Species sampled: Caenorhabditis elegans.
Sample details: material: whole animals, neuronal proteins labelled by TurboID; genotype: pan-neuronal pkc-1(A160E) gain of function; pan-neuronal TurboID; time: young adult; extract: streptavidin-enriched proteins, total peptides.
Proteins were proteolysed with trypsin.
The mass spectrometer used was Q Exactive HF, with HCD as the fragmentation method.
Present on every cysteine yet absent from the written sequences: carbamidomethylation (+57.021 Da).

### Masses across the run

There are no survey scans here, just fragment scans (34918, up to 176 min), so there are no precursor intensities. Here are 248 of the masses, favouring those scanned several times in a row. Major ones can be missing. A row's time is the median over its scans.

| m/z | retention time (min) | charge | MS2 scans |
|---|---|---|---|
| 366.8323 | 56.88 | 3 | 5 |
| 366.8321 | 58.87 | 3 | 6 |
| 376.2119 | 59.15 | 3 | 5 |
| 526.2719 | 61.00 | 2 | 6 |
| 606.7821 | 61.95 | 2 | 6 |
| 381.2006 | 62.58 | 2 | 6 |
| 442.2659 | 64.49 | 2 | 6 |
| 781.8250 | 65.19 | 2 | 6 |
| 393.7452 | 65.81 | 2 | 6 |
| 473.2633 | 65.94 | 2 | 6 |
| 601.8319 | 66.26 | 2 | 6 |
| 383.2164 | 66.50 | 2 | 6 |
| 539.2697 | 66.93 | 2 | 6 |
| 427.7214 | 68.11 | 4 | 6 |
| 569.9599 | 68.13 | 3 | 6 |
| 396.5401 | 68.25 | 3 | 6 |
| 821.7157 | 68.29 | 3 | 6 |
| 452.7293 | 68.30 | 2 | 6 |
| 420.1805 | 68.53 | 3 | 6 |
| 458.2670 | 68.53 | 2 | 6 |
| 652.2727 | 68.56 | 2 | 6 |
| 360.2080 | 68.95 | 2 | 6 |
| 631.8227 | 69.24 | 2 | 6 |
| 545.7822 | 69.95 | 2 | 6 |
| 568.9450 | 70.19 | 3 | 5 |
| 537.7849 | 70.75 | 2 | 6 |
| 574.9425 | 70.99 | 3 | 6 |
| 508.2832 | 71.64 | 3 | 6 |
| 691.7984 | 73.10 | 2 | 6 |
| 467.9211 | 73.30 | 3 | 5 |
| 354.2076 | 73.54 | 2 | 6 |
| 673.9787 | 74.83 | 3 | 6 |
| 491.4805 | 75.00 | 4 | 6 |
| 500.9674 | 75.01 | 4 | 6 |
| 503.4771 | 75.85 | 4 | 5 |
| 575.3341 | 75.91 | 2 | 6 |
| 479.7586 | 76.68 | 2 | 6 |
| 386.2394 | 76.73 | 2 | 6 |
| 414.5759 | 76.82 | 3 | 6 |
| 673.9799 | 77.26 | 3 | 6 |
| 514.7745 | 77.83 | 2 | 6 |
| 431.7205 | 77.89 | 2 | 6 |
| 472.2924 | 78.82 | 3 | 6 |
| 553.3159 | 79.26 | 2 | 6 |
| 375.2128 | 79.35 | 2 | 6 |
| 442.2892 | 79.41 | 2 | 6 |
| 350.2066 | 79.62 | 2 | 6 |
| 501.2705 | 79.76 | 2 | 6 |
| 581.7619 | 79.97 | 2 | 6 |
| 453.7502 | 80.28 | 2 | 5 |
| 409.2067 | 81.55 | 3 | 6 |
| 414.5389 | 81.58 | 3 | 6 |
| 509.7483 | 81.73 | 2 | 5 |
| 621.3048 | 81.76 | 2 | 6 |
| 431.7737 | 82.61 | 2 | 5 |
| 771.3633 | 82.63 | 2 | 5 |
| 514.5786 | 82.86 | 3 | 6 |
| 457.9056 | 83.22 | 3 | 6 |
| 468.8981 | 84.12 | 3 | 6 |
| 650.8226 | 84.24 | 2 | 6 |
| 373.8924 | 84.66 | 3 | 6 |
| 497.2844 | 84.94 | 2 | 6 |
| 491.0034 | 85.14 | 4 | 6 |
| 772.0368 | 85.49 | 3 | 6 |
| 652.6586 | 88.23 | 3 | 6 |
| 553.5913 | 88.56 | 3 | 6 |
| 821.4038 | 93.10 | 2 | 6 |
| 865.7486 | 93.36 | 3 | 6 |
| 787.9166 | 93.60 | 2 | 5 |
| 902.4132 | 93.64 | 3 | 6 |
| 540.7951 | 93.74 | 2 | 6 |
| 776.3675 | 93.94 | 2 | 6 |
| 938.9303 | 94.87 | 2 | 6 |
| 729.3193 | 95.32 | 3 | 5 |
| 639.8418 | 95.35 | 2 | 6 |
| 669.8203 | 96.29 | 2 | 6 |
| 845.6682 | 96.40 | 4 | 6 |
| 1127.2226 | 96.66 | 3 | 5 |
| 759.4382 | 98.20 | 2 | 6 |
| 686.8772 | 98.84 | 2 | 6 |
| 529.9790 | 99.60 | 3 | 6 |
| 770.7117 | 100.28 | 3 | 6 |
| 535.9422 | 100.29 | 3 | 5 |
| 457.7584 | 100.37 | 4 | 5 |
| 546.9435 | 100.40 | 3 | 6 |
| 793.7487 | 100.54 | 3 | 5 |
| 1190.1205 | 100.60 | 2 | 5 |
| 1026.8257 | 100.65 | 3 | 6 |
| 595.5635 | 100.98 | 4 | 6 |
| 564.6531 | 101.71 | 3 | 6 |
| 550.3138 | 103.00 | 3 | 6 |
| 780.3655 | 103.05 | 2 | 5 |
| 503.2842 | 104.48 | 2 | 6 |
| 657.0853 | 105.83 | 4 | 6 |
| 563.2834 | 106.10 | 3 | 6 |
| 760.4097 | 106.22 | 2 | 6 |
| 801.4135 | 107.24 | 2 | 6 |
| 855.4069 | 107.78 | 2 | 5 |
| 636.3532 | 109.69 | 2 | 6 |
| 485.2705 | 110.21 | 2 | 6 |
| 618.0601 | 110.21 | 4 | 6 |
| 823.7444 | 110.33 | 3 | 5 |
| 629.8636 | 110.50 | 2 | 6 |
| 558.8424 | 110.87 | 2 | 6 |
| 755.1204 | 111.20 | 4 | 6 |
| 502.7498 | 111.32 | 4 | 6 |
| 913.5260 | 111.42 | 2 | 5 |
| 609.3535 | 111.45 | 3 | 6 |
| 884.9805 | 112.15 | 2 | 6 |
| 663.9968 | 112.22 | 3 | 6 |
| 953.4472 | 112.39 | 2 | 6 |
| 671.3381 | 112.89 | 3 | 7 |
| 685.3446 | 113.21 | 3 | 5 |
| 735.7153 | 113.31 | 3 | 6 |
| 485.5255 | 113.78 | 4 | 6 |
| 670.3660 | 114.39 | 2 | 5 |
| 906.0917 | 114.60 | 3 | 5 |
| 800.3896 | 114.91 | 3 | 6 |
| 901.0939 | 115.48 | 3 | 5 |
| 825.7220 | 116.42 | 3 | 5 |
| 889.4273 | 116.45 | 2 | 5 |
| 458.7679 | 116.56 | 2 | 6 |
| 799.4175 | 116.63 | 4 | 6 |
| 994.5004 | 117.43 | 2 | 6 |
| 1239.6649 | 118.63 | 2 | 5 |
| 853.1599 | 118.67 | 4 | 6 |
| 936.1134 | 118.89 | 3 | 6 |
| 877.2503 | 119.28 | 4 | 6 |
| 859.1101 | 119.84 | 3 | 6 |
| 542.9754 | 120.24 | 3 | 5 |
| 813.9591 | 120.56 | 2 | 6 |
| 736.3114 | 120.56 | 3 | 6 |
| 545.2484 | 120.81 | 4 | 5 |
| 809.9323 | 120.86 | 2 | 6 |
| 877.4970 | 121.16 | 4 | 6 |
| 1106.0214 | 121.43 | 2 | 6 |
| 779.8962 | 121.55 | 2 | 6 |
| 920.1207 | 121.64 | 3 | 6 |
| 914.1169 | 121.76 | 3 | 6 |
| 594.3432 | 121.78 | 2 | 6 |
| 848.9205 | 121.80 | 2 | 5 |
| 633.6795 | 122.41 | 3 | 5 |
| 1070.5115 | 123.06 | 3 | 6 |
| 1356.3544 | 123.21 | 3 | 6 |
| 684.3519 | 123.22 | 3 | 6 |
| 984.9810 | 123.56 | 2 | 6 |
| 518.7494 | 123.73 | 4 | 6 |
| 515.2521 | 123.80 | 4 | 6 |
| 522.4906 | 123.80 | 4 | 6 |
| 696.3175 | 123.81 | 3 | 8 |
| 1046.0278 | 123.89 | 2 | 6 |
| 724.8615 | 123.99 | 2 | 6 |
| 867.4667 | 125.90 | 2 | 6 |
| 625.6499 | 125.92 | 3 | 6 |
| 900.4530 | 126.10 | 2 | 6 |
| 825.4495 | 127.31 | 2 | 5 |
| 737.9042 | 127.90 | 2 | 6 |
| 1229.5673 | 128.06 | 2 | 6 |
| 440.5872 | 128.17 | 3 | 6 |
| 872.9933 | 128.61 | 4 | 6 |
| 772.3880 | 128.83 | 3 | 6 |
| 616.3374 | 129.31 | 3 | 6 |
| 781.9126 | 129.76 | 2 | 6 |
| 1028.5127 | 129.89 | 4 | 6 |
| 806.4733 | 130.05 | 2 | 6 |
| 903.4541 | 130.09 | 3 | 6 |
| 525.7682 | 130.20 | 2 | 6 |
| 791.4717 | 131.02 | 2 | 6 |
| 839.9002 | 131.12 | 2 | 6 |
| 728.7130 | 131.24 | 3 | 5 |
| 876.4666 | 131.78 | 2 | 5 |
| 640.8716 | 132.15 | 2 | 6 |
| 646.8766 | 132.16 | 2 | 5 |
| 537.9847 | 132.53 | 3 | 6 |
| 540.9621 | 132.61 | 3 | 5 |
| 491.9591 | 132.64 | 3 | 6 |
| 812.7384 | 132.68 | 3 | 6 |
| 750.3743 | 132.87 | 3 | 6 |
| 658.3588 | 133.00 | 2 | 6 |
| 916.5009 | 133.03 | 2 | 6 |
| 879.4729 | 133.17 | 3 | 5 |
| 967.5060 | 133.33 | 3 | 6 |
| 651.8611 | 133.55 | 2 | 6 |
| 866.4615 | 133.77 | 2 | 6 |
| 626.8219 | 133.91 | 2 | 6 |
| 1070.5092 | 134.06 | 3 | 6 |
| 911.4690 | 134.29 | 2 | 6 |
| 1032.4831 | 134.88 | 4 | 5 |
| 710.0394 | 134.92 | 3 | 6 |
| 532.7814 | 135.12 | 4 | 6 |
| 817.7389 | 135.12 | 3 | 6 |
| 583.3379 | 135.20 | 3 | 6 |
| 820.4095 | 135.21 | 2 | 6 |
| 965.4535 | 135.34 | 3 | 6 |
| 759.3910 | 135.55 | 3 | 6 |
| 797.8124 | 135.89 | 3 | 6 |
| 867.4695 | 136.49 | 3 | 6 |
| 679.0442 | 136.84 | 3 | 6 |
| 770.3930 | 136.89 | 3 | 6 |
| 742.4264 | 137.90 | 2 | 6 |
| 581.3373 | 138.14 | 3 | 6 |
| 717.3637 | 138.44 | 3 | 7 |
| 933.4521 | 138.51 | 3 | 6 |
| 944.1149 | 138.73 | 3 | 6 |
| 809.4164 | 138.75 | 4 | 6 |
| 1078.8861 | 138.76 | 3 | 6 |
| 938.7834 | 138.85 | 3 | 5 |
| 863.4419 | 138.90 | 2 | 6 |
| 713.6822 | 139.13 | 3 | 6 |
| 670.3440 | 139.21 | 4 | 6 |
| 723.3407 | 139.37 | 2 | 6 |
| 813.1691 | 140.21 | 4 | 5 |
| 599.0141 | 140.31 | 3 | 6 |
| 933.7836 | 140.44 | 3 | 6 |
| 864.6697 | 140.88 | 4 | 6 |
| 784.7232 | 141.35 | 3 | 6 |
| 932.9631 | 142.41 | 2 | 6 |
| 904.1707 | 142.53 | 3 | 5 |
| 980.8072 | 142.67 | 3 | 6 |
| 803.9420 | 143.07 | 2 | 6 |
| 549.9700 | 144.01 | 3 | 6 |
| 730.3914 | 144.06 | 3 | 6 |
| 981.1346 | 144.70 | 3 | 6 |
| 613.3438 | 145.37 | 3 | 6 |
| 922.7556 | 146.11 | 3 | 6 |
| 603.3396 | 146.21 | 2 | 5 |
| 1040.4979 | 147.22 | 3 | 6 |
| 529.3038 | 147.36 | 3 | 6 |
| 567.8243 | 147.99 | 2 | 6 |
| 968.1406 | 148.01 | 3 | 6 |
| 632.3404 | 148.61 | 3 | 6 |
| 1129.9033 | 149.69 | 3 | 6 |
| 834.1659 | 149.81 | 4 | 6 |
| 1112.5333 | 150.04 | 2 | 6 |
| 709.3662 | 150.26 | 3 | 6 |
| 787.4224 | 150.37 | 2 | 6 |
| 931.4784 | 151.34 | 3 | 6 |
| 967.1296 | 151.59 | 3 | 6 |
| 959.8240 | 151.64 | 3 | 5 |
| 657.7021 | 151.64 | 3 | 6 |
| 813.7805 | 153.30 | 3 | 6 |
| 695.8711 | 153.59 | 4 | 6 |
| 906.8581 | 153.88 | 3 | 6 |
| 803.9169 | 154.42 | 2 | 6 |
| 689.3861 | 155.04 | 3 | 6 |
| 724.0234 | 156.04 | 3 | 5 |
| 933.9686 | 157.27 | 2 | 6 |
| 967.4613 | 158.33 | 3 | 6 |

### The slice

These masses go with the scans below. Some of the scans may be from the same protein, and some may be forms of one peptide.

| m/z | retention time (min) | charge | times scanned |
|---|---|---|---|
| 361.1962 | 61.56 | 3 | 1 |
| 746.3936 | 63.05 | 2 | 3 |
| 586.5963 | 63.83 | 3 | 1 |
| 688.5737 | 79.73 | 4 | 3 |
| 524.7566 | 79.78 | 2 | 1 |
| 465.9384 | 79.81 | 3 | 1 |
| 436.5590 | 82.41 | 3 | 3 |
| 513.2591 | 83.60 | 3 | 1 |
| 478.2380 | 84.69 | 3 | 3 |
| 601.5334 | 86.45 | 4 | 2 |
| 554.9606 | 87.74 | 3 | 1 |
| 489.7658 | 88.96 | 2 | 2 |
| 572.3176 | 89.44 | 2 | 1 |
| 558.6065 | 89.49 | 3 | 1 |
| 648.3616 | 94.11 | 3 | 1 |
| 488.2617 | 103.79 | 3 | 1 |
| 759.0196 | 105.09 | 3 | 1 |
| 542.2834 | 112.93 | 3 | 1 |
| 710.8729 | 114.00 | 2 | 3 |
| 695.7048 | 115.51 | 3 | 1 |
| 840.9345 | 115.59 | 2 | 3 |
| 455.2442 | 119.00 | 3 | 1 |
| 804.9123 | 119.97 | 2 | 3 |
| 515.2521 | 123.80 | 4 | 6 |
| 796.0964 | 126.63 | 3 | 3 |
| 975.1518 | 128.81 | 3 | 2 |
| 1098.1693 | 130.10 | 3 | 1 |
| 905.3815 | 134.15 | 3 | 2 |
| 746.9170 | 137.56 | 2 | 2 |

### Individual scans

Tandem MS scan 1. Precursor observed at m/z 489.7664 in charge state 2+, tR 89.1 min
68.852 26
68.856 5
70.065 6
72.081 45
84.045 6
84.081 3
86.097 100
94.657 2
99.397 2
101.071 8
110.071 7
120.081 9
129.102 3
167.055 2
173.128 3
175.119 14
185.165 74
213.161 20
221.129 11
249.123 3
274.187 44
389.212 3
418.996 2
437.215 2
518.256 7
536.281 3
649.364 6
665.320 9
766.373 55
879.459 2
Assigned peaks:
72.081  immonium V
84.045  immonium E-H2O
86.097  immonium L/I
120.081  immonium F
175.119  y(1)
185.165  a(2)
213.161  b(2)
221.129  int. TF-CO
249.123  int. TF
274.187  y(2)
389.212  y(3)
518.256  y(4)
665.320  y(5)
766.373  y(6)
879.459  y(7)
Sequence: VITFEDVR (99%)
Source protein: Probable medium-chain specific acyl-CoA dehydrogenase 10, mitochondrial (acdh-10, Q22347)

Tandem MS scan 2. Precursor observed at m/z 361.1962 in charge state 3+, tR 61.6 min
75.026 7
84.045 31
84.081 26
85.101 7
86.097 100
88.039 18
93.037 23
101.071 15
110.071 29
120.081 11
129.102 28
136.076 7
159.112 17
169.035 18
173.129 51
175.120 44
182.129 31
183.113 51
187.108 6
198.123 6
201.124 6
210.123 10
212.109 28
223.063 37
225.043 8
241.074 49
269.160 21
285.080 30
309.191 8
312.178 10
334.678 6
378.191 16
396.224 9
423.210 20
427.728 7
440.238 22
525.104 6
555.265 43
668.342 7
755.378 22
Assigned peaks:
84.045  immonium Q-NH3
86.097  immonium L/I
88.039  immonium D
101.071  a(1)
110.071  immonium H
159.112  int. VS-CO
173.129  int. SI-CO
175.120  y(1)
183.113  int. SI-H2O
187.108  int. VS
201.124  int. SI
210.123  b(2)-H2O
212.109  y(3)-NH3++
309.191  b(3)-H2O
312.178  y(2)
334.678  y(5)++
378.191  y(6)++
396.224  b(4)-H2O
423.210  y(3)-NH3
427.728  y(7)++
440.238  y(3)
555.265  y(4)
668.342  y(5)
755.378  y(6)
Sequence: QVVSIDQHR (99%)
Source protein: CABIT domain-containing protein (lin-24, Q17410)

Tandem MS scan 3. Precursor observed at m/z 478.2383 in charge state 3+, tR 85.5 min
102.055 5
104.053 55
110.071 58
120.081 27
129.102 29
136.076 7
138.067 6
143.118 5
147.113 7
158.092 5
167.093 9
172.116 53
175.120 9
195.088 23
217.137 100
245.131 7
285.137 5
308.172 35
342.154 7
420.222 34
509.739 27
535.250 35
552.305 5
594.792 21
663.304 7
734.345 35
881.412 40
Assigned peaks:
104.053  immonium M
110.071  immonium H
120.081  immonium F
158.092  y(1)-NH3
167.093  int. GH-CO
175.120  y(1)
195.088  int. GH
217.137  a(2)
245.131  b(2)
285.137  int. HF
308.172  int. LGH
342.154  int. GHF
420.222  y(4)
509.739  y(9)++
535.250  y(5)
552.305  b(5)
594.792  y(11)++
663.304  y(6)
734.345  y(7)
881.412  y(8)
Sequence: MLLGHFAQN(deam)GTSR (99%)
Source protein: Probable medium-chain specific acyl-CoA dehydrogenase 10, mitochondrial (acdh-10, Q22347)

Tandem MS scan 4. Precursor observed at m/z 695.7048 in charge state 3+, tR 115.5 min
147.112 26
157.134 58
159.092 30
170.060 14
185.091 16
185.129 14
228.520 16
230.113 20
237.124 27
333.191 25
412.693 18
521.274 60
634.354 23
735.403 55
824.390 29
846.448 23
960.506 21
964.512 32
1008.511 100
Assigned peaks:
147.112  y(1)
157.134  a(2)
159.092  immonium W
185.129  b(2)
230.113  int. TQ
333.191  y(2)
521.274  y(4)
634.354  y(5)
735.403  y(6)
964.512  y(8)
1008.511  b(11)
Sequence: AILGTHGTAADLTQTISTWK (90%)
Source protein: DZF domain-containing protein (CELE_R11H6.5, O62349)

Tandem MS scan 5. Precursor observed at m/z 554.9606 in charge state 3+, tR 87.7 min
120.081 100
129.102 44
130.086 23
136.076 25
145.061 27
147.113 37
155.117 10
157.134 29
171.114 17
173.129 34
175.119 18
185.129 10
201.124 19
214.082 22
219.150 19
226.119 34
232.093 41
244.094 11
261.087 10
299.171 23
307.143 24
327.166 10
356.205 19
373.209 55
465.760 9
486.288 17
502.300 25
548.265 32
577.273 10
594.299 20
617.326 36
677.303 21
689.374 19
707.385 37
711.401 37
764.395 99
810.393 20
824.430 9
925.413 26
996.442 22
Assigned peaks:
129.102  y(1)-H2O
130.086  y(1)-NH3
147.113  y(1)
299.171  y(5)-NH3++
356.205  y(6)++
373.209  y(3)
486.288  y(4)
577.273  b(6)-NH3
594.299  b(6)
689.374  b(7)-H2O
707.385  b(7)
711.401  y(6)
Sequence: QAHSLGLMNPQIPEK (90%)
Source protein: Probable medium-chain specific acyl-CoA dehydrogenase 10, mitochondrial (acdh-10, Q22347)

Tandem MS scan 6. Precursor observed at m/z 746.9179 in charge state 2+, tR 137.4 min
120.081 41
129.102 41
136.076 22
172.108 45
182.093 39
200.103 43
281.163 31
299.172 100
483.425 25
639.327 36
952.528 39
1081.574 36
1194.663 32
Assigned peaks:
129.102  y(1)-H2O
136.076  immonium Y
172.108  a(2)
182.093  b(2)-H2O
200.103  b(2)
281.163  b(3)-H2O
299.172  b(3)
639.327  y(5)
952.528  y(8)
1081.574  y(9)
1194.663  y(10)
Sequence: QAVIESLITEYVK (90%)
Source protein: N-alpha-acetyltransferase 16, NatA auxiliary subunit (hpo-29, Q8WTL6)

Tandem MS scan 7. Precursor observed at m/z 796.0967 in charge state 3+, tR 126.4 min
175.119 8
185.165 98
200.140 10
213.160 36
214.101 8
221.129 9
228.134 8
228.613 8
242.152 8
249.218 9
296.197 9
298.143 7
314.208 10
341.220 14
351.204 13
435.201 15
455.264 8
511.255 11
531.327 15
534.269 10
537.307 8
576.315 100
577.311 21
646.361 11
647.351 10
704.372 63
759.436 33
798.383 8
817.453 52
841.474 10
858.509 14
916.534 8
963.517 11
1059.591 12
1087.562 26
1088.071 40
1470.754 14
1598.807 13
Assigned peaks:
185.165  a(2)
213.160  b(2)
242.152  int. LGA
296.197  b(3)-H2O
298.143  int. PAE
314.208  b(3)
341.220  int. VLGA
351.204  y(3)
511.255  int. PAENV
576.315  y(6)
647.351  y(7)
704.372  y(8)
817.453  y(9)
841.474  y(17)++
916.534  y(10)
963.517  y(19)++
1059.591  b(9)
1087.562  y(21)++
1088.071  y(21)++ iso1
1470.754  b(13)
Sequence: VITFEDVRVPAENVLGAPGAGFK (99%)
Source protein: Probable medium-chain specific acyl-CoA dehydrogenase 10, mitochondrial (acdh-10, Q22347)

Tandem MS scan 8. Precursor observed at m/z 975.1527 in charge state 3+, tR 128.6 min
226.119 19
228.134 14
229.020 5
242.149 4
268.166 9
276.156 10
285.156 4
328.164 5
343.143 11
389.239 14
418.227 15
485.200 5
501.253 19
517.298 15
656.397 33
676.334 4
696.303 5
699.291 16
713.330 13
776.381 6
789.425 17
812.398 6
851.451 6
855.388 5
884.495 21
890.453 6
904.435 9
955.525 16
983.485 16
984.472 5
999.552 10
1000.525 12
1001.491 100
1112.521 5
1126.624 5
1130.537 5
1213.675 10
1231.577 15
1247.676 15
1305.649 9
Assigned peaks:
226.119  int. PGA
242.149  int. LGA
418.227  y(4)
485.200  int. PGAGSD
501.253  y(11)++
517.298  y(5)
776.381  y(8)
789.425  b(8)
904.435  y(10)
983.485  y(11)-H2O
984.472  y(11)-NH3
999.552  b(10)
1001.491  y(11)
1112.521  y(12)-H2O
1130.537  y(12)
1231.577  y(13)
Sequence: YLGALAAEPIIASYCVTEPGAGSDVN(deam)GVK (85%); else other (15%)
Source protein: Probable medium-chain specific acyl-CoA dehydrogenase 10, mitochondrial (acdh-10, Q22347)

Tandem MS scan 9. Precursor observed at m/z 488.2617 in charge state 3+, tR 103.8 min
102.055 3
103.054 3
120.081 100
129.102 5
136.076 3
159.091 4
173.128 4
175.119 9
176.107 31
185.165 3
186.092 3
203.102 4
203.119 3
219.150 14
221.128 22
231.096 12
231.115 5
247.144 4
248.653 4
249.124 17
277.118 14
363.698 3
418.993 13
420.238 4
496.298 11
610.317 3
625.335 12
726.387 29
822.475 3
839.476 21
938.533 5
Assigned peaks:
102.055  immonium E
120.081  immonium F
175.119  y(1)
203.102  int. TE-CO
219.150  int. FV-CO
221.128  a(2)
231.096  int. TE
231.115  b(2)-H2O
247.144  int. FV
248.653  y(4)++
249.124  b(2)
277.118  int. EF
363.698  y(6)++
420.238  y(7)++
496.298  y(4)
625.335  y(5)
726.387  y(6)
839.476  y(7)
938.533  y(8)
Sequence: FTEFVLTEHALR (99%)
Source protein: Ras-associating domain-containing protein (lin-33, Q9TYQ5)

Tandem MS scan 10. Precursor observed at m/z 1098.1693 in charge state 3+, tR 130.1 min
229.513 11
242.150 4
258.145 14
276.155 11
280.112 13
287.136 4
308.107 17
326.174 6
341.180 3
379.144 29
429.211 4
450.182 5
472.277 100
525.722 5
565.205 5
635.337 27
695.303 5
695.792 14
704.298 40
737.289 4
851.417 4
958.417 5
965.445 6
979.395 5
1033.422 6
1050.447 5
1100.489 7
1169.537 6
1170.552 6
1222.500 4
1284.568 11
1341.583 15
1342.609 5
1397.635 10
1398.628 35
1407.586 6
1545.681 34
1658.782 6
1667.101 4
Assigned peaks:
242.150  int. QI
258.145  y(2)-H2O
276.155  y(2)
280.112  a(2)
287.136  int. TAN
308.107  b(2)
379.144  b(3)
450.182  b(4)
472.277  y(4)
565.205  b(5)
635.337  y(5)
737.289  b(7)
851.417  y(7)
965.445  y(8)
979.395  b(9)
1033.422  b(10)-NH3
1050.447  b(10)
1169.537  y(10)
1222.500  b(12)
1284.568  y(11)
1341.583  y(12)
1398.628  y(13)
1407.586  b(14)
1545.681  y(14)
1658.782  y(15)
Sequence: CFAADTANQAATNAVQIFGGN(deam)GFNSEYPVEK (98%)
Source protein: Probable medium-chain specific acyl-CoA dehydrogenase 10, mitochondrial (acdh-10, Q22347)

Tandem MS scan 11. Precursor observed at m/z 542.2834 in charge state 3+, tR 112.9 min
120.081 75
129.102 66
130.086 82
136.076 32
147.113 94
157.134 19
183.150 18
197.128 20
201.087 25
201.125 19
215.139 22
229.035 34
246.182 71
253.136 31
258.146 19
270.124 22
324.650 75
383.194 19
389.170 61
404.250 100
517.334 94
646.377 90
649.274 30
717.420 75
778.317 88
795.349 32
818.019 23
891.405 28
Assigned peaks:
129.102  y(1)-H2O
130.086  y(1)-NH3
147.113  y(1)
201.087  int. AE
201.125  int. LS
246.182  y(2)
258.146  int. SAV
324.650  b(5)-H2O++
389.170  b(6)-H2O++
404.250  y(4)
517.334  y(5)
646.377  y(6)
649.274  b(5)-NH3
717.420  y(7)
778.317  b(6)-NH3
795.349  b(6)
891.405  b(7)-NH3
Sequence: QWVHDELAELSAVK (99%)
Source protein: Insulin-degrading enzyme (CELE_F44E7.4, O16249)

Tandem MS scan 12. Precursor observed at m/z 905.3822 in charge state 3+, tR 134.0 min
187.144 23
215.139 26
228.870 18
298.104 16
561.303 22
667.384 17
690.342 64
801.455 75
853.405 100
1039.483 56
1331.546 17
Assigned peaks:
187.144  int. LT-CO
215.139  int. LT
298.104  b(3)-H2O
561.303  y(5)
690.342  y(6)
853.405  y(7)
1039.483  y(8)
Sequence: EGENAASHLTDMQCMWYELESGR (60%); else other (40%)
Source protein: N-alpha-acetyltransferase 16, NatA auxiliary subunit (hpo-29, Q8WTL6), if the peptide is right

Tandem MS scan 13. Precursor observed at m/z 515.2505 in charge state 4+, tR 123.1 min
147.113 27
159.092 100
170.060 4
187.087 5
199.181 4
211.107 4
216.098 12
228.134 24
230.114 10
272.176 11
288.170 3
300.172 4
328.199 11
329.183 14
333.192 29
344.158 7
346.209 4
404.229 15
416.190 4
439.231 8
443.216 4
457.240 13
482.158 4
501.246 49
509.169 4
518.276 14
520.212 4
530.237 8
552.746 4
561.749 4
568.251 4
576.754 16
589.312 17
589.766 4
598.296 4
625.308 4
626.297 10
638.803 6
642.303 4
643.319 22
Assigned peaks: nothing assigned
Sequence: unidentified

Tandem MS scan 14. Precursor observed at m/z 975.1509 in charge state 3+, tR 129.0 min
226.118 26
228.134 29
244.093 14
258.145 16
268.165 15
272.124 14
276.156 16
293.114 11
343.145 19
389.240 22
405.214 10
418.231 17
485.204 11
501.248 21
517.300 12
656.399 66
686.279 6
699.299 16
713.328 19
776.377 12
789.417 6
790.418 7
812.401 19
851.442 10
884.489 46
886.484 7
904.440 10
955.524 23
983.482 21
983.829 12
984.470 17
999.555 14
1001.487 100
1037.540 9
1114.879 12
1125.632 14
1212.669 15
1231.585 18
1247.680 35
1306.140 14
Same precursor as scan 8 and at about the same time. Recurring here: that scan's b(10), y(4), y(5), y(8), y(10), y(11), y(11)++ and y(13).
Assigned peaks:
226.118  int. PGA
272.124  int. AAE
405.214  b(4)
418.231  y(4)
485.204  int. PGAGSD
501.248  y(11)++
517.300  y(5)
776.377  y(8)
789.417  b(8)
790.418  b(8) iso1
904.440  y(10)
983.482  y(11)-H2O
984.470  y(11)-NH3
999.555  b(10)
1001.487  y(11)
1231.585  y(13)
Sequence: YLGALAAEPIIASYCVTEPGAGSDVN(deam)GVK (85%); else other (15%)
Source protein: Probable medium-chain specific acyl-CoA dehydrogenase 10, mitochondrial (acdh-10, Q22347)

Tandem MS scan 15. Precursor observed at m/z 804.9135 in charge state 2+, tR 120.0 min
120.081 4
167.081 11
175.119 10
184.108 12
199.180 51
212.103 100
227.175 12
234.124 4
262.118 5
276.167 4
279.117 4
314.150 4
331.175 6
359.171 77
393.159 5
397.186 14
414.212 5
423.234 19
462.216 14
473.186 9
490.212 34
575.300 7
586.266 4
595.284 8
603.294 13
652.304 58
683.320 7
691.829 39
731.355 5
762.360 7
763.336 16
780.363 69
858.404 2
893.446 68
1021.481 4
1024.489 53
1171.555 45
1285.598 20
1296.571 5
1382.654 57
Assigned peaks:
120.081  immonium F
175.119  y(1)
184.108  int. PN-CO
199.180  a(2)
212.103  int. PN
227.175  b(2)
234.124  int. NF-CO
262.118  int. NF
276.167  y(2)
279.117  int. FM
359.171  int. PNF
393.159  int. NFM
423.234  y(3)
490.212  int. PNFM
595.284  y(5)
603.294  int. PNFMI
652.304  y(6)
683.320  y(12)-NH3++
691.829  y(12)++
731.355  int. PNFMIQ
763.336  y(7)-NH3
780.363  y(7)
893.446  y(8)
1024.489  y(9)
1171.555  y(10)
1285.598  y(11)
1382.654  y(12)
Sequence: IIPNFMIQGGDFTR (99%)
Source protein: Peptidyl-prolyl cis-trans isomerase 3 (cyn-3, P52011)

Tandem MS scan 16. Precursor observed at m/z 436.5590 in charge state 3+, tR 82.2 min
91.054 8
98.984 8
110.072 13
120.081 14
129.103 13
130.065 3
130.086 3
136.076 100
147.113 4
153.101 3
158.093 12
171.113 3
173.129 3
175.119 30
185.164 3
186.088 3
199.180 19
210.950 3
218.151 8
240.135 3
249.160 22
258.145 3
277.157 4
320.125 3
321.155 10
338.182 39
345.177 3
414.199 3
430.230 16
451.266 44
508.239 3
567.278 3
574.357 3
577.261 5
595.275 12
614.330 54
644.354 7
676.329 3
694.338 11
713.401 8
Assigned peaks:
136.076  immonium Y
158.093  y(1)-NH3
175.119  y(1)
240.135  b(2)-H2O
249.160  int. YI-CO
258.145  b(2)
277.157  int. YI
321.155  y(2)-NH3
338.182  y(2)
345.177  b(3)
451.266  y(3)
508.239  b(4)
567.278  b(9)++
577.261  b(5)-H2O
595.275  b(5)
614.330  y(4)
676.329  b(6)-H2O
694.338  b(6)
713.401  y(5)
Sequence: KESYSVYIYR (99%)
Source protein: Probable histone H2B 3 (his-41, Q27484) (or a close relative)

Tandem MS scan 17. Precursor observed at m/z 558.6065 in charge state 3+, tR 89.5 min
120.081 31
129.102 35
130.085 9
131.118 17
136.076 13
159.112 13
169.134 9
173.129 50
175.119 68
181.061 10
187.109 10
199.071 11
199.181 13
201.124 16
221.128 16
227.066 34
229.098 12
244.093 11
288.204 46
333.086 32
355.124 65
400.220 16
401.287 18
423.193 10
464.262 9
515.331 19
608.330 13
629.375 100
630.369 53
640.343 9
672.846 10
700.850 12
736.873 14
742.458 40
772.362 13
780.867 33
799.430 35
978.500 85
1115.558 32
Assigned peaks:
136.076  immonium Y
175.119  y(1)
288.204  y(2)
333.086  int. CGD
401.287  y(3)
700.850  y(12)++
772.362  y(13)-NH3++
780.867  y(13)++
978.500  y(8)
1115.558  y(9)
Sequence: ICGDIHGQYNDLLR (99%)
Source protein: Serine/threonine-protein phosphatase PP1-alpha (gsp-1, Q27497)

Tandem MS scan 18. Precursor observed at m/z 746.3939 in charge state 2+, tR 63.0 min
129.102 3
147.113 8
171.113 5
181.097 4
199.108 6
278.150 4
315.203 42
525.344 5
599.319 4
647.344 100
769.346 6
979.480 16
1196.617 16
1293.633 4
Assigned peaks:
129.102  y(1)-H2O
147.113  y(1)
171.113  a(2)
181.097  b(2)-H2O
199.108  b(2)
278.150  b(3)-H2O
315.203  y(3)
525.344  y(5)
647.344  y(13)++
1196.617  y(12)
Sequence: PTPPGQSSSQPLPAK (90%)
Source protein: N-alpha-acetyltransferase 16, NatA auxiliary subunit (hpo-29, Q8WTL6)

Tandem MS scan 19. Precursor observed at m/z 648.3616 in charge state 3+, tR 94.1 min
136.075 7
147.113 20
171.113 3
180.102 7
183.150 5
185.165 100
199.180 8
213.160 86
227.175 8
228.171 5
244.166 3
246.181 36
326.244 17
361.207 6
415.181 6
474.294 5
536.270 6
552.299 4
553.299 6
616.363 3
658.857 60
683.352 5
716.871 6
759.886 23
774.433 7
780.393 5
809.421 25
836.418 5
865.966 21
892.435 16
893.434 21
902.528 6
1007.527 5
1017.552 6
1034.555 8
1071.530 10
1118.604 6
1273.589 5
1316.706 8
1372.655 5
Assigned peaks:
147.113  y(1)
185.165  a(2)
199.180  int. LL-CO
213.160  b(2)
227.175  int. LL
228.171  y(2)-H2O
246.181  y(2)
326.244  b(3)
361.207  y(3)
415.181  int. DPTT
474.294  y(4)
616.363  y(6)
658.857  y(13)++
759.886  y(15)++
774.433  y(8)
809.421  y(16)++
865.966  y(17)++
902.528  y(9)
1017.552  y(10)
1118.604  y(11)
1316.706  y(13)
Sequence: VLLVSDPTTDKSAAALDVK (99%)
Source protein: Insulin-degrading enzyme (CELE_F44E7.4, O16249)

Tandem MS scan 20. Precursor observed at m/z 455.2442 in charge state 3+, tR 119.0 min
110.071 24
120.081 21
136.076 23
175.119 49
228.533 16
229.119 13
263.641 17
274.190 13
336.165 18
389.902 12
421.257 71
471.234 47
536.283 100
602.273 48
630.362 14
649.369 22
Assigned peaks:
110.071  immonium H
120.081  immonium F
136.076  immonium Y
175.119  y(1)
229.119  int. LD
274.190  y(2)
421.257  y(3)
471.234  b(4)
536.283  y(4)
602.273  b(5)
649.369  y(5)
Sequence: YVHAMLLDFVR (99%)
Source protein: B box-type domain-containing protein (nhl-2, Q19818)

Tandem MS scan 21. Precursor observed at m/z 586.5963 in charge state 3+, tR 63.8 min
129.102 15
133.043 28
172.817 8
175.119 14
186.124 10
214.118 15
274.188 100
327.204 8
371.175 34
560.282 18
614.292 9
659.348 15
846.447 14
Assigned peaks:
133.043  a(1)
175.119  y(1)
274.188  y(2)
371.175  b(3)
560.282  y(5)
614.292  y(11)++
659.348  y(6)
Sequence: CPICSQESHVGNDVR (90%)
Source protein: B box-type domain-containing protein (nhl-2, Q19818)

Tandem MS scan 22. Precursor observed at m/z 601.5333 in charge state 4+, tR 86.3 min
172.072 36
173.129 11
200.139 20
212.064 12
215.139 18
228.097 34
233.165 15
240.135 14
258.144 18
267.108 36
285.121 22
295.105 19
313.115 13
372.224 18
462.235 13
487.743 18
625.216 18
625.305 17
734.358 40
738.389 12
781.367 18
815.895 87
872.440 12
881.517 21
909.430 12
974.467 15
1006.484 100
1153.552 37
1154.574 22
Assigned peaks:
172.072  b(2)
212.064  b(3)-NH3
258.144  y(2)-H2O
313.115  b(4)-NH3
462.235  int. GEKF
734.358  y(12)++
815.895  y(13)++
872.440  y(14)++
909.430  y(7)
1006.484  y(8)
1153.552  y(9)
Sequence: GNGTGGESIYGEKFPDENFKEK (90%)
Source protein: Peptidyl-prolyl cis-trans isomerase 3 (cyn-3, P52011) (or a close relative)

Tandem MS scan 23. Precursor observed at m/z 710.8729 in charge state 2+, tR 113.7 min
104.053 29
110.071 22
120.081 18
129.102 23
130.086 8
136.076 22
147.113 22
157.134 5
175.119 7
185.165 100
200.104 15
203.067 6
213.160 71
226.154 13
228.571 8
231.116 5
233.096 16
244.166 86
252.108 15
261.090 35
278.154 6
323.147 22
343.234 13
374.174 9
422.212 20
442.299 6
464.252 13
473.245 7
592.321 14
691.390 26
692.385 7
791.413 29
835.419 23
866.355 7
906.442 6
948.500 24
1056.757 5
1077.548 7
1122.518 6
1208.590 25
Assigned peaks:
104.053  immonium M
129.102  y(1)-H2O
130.086  y(1)-NH3
136.076  immonium Y
147.113  y(1)
185.165  a(2)
213.160  b(2)
226.154  y(2)-H2O
231.116  int. VM
233.096  int. ME-CO
244.166  y(2)
261.090  int. ME
343.234  y(3)
374.174  int. MEL
442.299  y(4)
473.245  b(4)
835.419  y(7)
948.500  y(8)
1077.548  y(9)
1208.590  y(10)
Sequence: IVMELYDDVVPK (99%)
Source protein: Peptidyl-prolyl cis-trans isomerase 3 (cyn-3, P52011)

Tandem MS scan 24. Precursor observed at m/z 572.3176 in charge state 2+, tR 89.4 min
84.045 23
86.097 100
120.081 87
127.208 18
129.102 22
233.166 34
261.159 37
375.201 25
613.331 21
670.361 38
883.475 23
Assigned peaks:
86.097  immonium L/I
120.081  immonium F
233.166  a(2)
261.159  b(2)
375.201  b(3)
613.331  y(5)
670.361  y(6)
883.475  y(8)
Sequence: FLNVGPNNIR (90%)
Source protein: Putative pseudouridine synthase B0024.11 (B0024.11, Q17426)

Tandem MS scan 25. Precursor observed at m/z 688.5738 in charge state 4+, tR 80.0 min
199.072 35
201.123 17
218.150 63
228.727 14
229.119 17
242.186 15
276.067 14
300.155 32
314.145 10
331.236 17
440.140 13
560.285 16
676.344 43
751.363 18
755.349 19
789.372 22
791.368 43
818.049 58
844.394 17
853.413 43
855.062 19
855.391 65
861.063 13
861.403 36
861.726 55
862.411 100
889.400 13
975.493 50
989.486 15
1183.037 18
Assigned peaks:
201.123  y(2)-NH3
218.150  y(2)
229.119  int. VE
242.186  int. LK
276.067  int. DC
300.155  b(3)
331.236  y(3)
676.344  y(6)
755.349  y(13)++
791.368  y(7)
818.049  y(23)+++
844.394  y(8)-H2O
853.413  y(15)++
861.063  y(24)+++
861.403  y(24)+++ iso1
862.411  y(8)
975.493  y(9)
989.486  y(18)++
1183.037  y(22)++
Sequence: AVESN(deam)GSQSGKPVKDCMIADCGQLKA (80%); else other (20%)
Source protein: Peptidyl-prolyl cis-trans isomerase 3 (cyn-3, P52011), if the peptide is right

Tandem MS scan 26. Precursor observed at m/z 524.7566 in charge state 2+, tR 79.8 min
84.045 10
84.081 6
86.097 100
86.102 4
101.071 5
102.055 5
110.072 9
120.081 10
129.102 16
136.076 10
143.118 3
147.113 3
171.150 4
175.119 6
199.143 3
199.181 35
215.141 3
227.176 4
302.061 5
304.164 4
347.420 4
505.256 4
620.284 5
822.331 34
Assigned peaks:
86.097  immonium L/I
175.119  y(1)
199.181  a(2)
227.176  b(2)
505.256  y(4)
620.284  y(5)
822.331  y(7)
Sequence: LISDDGWSR (98%)
Source protein: Insulin-degrading enzyme (CELE_F44E7.4, O16249)

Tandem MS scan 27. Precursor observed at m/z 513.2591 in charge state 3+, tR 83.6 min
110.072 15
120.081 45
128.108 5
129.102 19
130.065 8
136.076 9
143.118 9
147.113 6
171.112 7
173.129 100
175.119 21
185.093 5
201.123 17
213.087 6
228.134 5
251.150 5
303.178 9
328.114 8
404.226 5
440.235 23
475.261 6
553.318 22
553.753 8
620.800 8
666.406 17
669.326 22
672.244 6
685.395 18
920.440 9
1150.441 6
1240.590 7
Assigned peaks:
110.072  immonium H
173.129  a(2)
175.119  y(1)
185.093  int. PD-CO
201.123  b(2)
213.087  int. PD
251.150  int. LH
303.178  y(2)
328.114  int. PDD
440.235  y(3)
553.318  y(4)
620.800  y(10)++
666.406  y(5)
669.326  y(11)++
672.244  int. PDDSEQ
1240.590  y(10)
Sequence: SLPDDSEQLLHQR (99%)
Source protein: Putative pseudouridine synthase B0024.11 (B0024.11, Q17426)

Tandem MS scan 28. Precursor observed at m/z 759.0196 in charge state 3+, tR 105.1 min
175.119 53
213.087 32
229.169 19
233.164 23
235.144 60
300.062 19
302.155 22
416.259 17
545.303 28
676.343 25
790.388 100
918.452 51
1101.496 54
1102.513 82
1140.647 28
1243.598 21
Assigned peaks:
175.119  y(1)
213.087  int. PD
233.164  a(2)
416.259  y(3)
545.303  y(4)
676.343  y(5)
790.388  y(6)
918.452  y(7)
1243.598  y(10)
Sequence: IFCCHGGLSPDLQNMEQIR (90%)
Source protein: Serine/threonine-protein phosphatase PP1-alpha (gsp-1, Q27497)

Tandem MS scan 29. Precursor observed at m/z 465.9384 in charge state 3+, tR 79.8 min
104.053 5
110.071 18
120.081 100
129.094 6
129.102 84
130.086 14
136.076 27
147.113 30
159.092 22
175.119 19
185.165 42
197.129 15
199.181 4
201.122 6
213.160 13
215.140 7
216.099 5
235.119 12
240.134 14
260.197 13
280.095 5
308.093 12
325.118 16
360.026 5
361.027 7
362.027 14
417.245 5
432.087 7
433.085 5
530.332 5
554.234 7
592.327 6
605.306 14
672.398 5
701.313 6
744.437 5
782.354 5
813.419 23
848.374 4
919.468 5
Assigned peaks:
110.071  immonium H
120.081  immonium F
129.102  y(1)-H2O
130.086  y(1)-NH3
147.113  y(1)
185.165  a(2)
213.160  b(2)
260.197  y(2)
554.234  int. PFGHD
592.327  y(10)++
813.419  y(7)
Sequence: VIIEKPFGHDLK (80%); else other (20%)
Source protein: Glucose-6-phosphate 1-dehydrogenase (gspd-1, Q27464), if the peptide is right

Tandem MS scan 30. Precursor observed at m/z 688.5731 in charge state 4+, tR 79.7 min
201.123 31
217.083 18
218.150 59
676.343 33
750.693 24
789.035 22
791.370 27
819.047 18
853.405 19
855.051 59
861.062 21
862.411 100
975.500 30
Assigned peaks:
201.123  y(2)-NH3
217.083  int. ES
218.150  y(2)
676.343  y(6)
750.693  y(21)+++
789.035  y(22)+++
791.370  y(7)
853.405  y(15)++
861.062  y(24)+++
862.411  y(8)
975.500  y(9)
Sequence: AVESN(deam)GSQSGKPVKDCMIADCGQLKA (85%); else other (15%)
Source protein: Peptidyl-prolyl cis-trans isomerase 3 (cyn-3, P52011)

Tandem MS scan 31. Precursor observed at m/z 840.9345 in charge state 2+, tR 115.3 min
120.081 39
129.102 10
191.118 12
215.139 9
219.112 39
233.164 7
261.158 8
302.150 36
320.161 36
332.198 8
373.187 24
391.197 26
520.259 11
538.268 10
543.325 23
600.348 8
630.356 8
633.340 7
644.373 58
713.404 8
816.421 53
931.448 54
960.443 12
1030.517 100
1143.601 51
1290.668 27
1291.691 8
Assigned peaks:
120.081  immonium F
191.118  a(2)
215.139  int. IT
219.112  b(2)
233.164  int. FI-CO
261.158  int. FI
302.150  b(3)-H2O
320.161  b(3)
332.198  int. AFI
373.187  b(4)-H2O
391.197  b(4)
520.259  b(5)-H2O
538.268  b(5)
543.325  y(5)
633.340  b(6)-H2O
644.373  y(6)
816.421  y(8)
931.448  y(9)
1030.517  y(10)
1143.601  y(11)
1290.668  y(12)
Sequence: AFTAFIVDGDTPGITR (99%)
Source protein: Probable medium-chain specific acyl-CoA dehydrogenase 10, mitochondrial (acdh-10, Q22347)

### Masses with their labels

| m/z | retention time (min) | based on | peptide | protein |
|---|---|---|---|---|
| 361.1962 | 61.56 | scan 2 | QVVSIDQHR | lin-24 |
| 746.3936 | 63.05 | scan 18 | PTPPGQSSSQPLPAK | hpo-29 |
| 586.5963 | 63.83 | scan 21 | CPICSQESHVGNDVR | nhl-2 |
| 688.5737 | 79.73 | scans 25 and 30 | AVESN(deam)GSQSGKPVKDCMIADCGQLKA | cyn-3 |
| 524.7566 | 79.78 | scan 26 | LISDDGWSR | Insulin-degrading enzyme (O16249) |
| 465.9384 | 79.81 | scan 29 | VIIEKPFGHDLK (uncertain) | gspd-1, if the peptide is right |
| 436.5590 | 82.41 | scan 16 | KESYSVYIYR | his-41 (or a close relative) |
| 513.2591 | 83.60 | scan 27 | SLPDDSEQLLHQR | B0024.11 |
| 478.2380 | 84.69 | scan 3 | MLLGHFAQN(deam)GTSR | acdh-10 |
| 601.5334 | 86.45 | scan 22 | GNGTGGESIYGEKFPDENFKEK | cyn-3 (or a close relative) |
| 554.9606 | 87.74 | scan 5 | QAHSLGLMNPQIPEK | acdh-10 |
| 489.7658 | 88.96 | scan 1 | VITFEDVR | acdh-10 |
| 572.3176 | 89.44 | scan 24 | FLNVGPNNIR | B0024.11 |
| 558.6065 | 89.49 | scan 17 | ICGDIHGQYNDLLR | gsp-1 |
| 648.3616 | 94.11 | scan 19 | VLLVSDPTTDKSAAALDVK | Insulin-degrading enzyme (O16249) |
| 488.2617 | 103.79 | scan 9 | FTEFVLTEHALR | lin-33 |
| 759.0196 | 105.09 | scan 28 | IFCCHGGLSPDLQNMEQIR | gsp-1 |
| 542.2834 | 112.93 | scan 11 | QWVHDELAELSAVK | Insulin-degrading enzyme (O16249) |
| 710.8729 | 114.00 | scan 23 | IVMELYDDVVPK | cyn-3 |
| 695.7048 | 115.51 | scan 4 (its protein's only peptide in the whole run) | AILGTHGTAADLTQTISTWK | DZF domain-containing protein (O62349) (rests on one peptide) |
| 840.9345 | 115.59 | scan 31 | AFTAFIVDGDTPGITR | acdh-10 |
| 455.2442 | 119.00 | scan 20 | YVHAMLLDFVR | nhl-2 |
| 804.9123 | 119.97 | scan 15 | IIPNFMIQGGDFTR | cyn-3 |
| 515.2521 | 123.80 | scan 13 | unknown | - |
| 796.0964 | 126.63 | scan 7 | VITFEDVRVPAENVLGAPGAGFK | acdh-10 |
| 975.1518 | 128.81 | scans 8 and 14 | YLGALAAEPIIASYCVTEPGAGSDVN(deam)GVK | acdh-10 |
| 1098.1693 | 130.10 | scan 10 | CFAADTANQAATNAVQIFGGN(deam)GFNSEYPVEK | acdh-10 |
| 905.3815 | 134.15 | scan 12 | EGENAASHLTDMQCMWYELESGR (uncertain) | hpo-29, if the peptide is right |
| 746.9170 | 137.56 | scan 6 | QAVIESLITEYVK | hpo-29 |

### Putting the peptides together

- Scans 1, 3, 5, 7, 8, 10, 14 and 31: 7 peptides of Probable medium-chain specific acyl-CoA dehydrogenase 10, mitochondrial (acdh-10, Q22347). These scans cover residues 70-84, 135-163, 208-223, 239-261, 349-379 and 404-416 of its 417 residues.
- Scans 6 and 18: 2 peptides of N-alpha-acetyltransferase 16, NatA auxiliary subunit (hpo-29, Q8WTL6). These scans cover residues 2-16 and 345-357 of its 852 residues. Scan 12 may belong here too.
- Scans 11, 19 and 26: 3 peptides of Insulin-degrading enzyme (CELE_F44E7.4, O16249). These scans cover residues 96-114, 430-443 and 575-583 of its 1067 residues.
- Scans 15, 22, 23 and 30: 4 peptides of Peptidyl-prolyl cis-trans isomerase 3 (cyn-3, P52011). These scans cover residues 20-31, 63-98 and 148-173 of its 173 residues. 1 of the peptides could also come from a close relative. Scan 25 may belong here too.
- Scans 17 and 28: 2 peptides of Serine/threonine-protein phosphatase PP1-alpha (gsp-1, Q27497). These scans cover residues 61-74 and 169-187 of its 329 residues.
- Scans 20 and 21: 2 peptides of B box-type domain-containing protein (nhl-2, Q19818). These scans cover residues 133-158 of its 1032 residues.
- Scans 24 and 27: 2 peptides of Putative pseudouridine synthase B0024.11 (B0024.11, Q17426). These scans cover residues 173-182 and 245-257 of its 577 residues.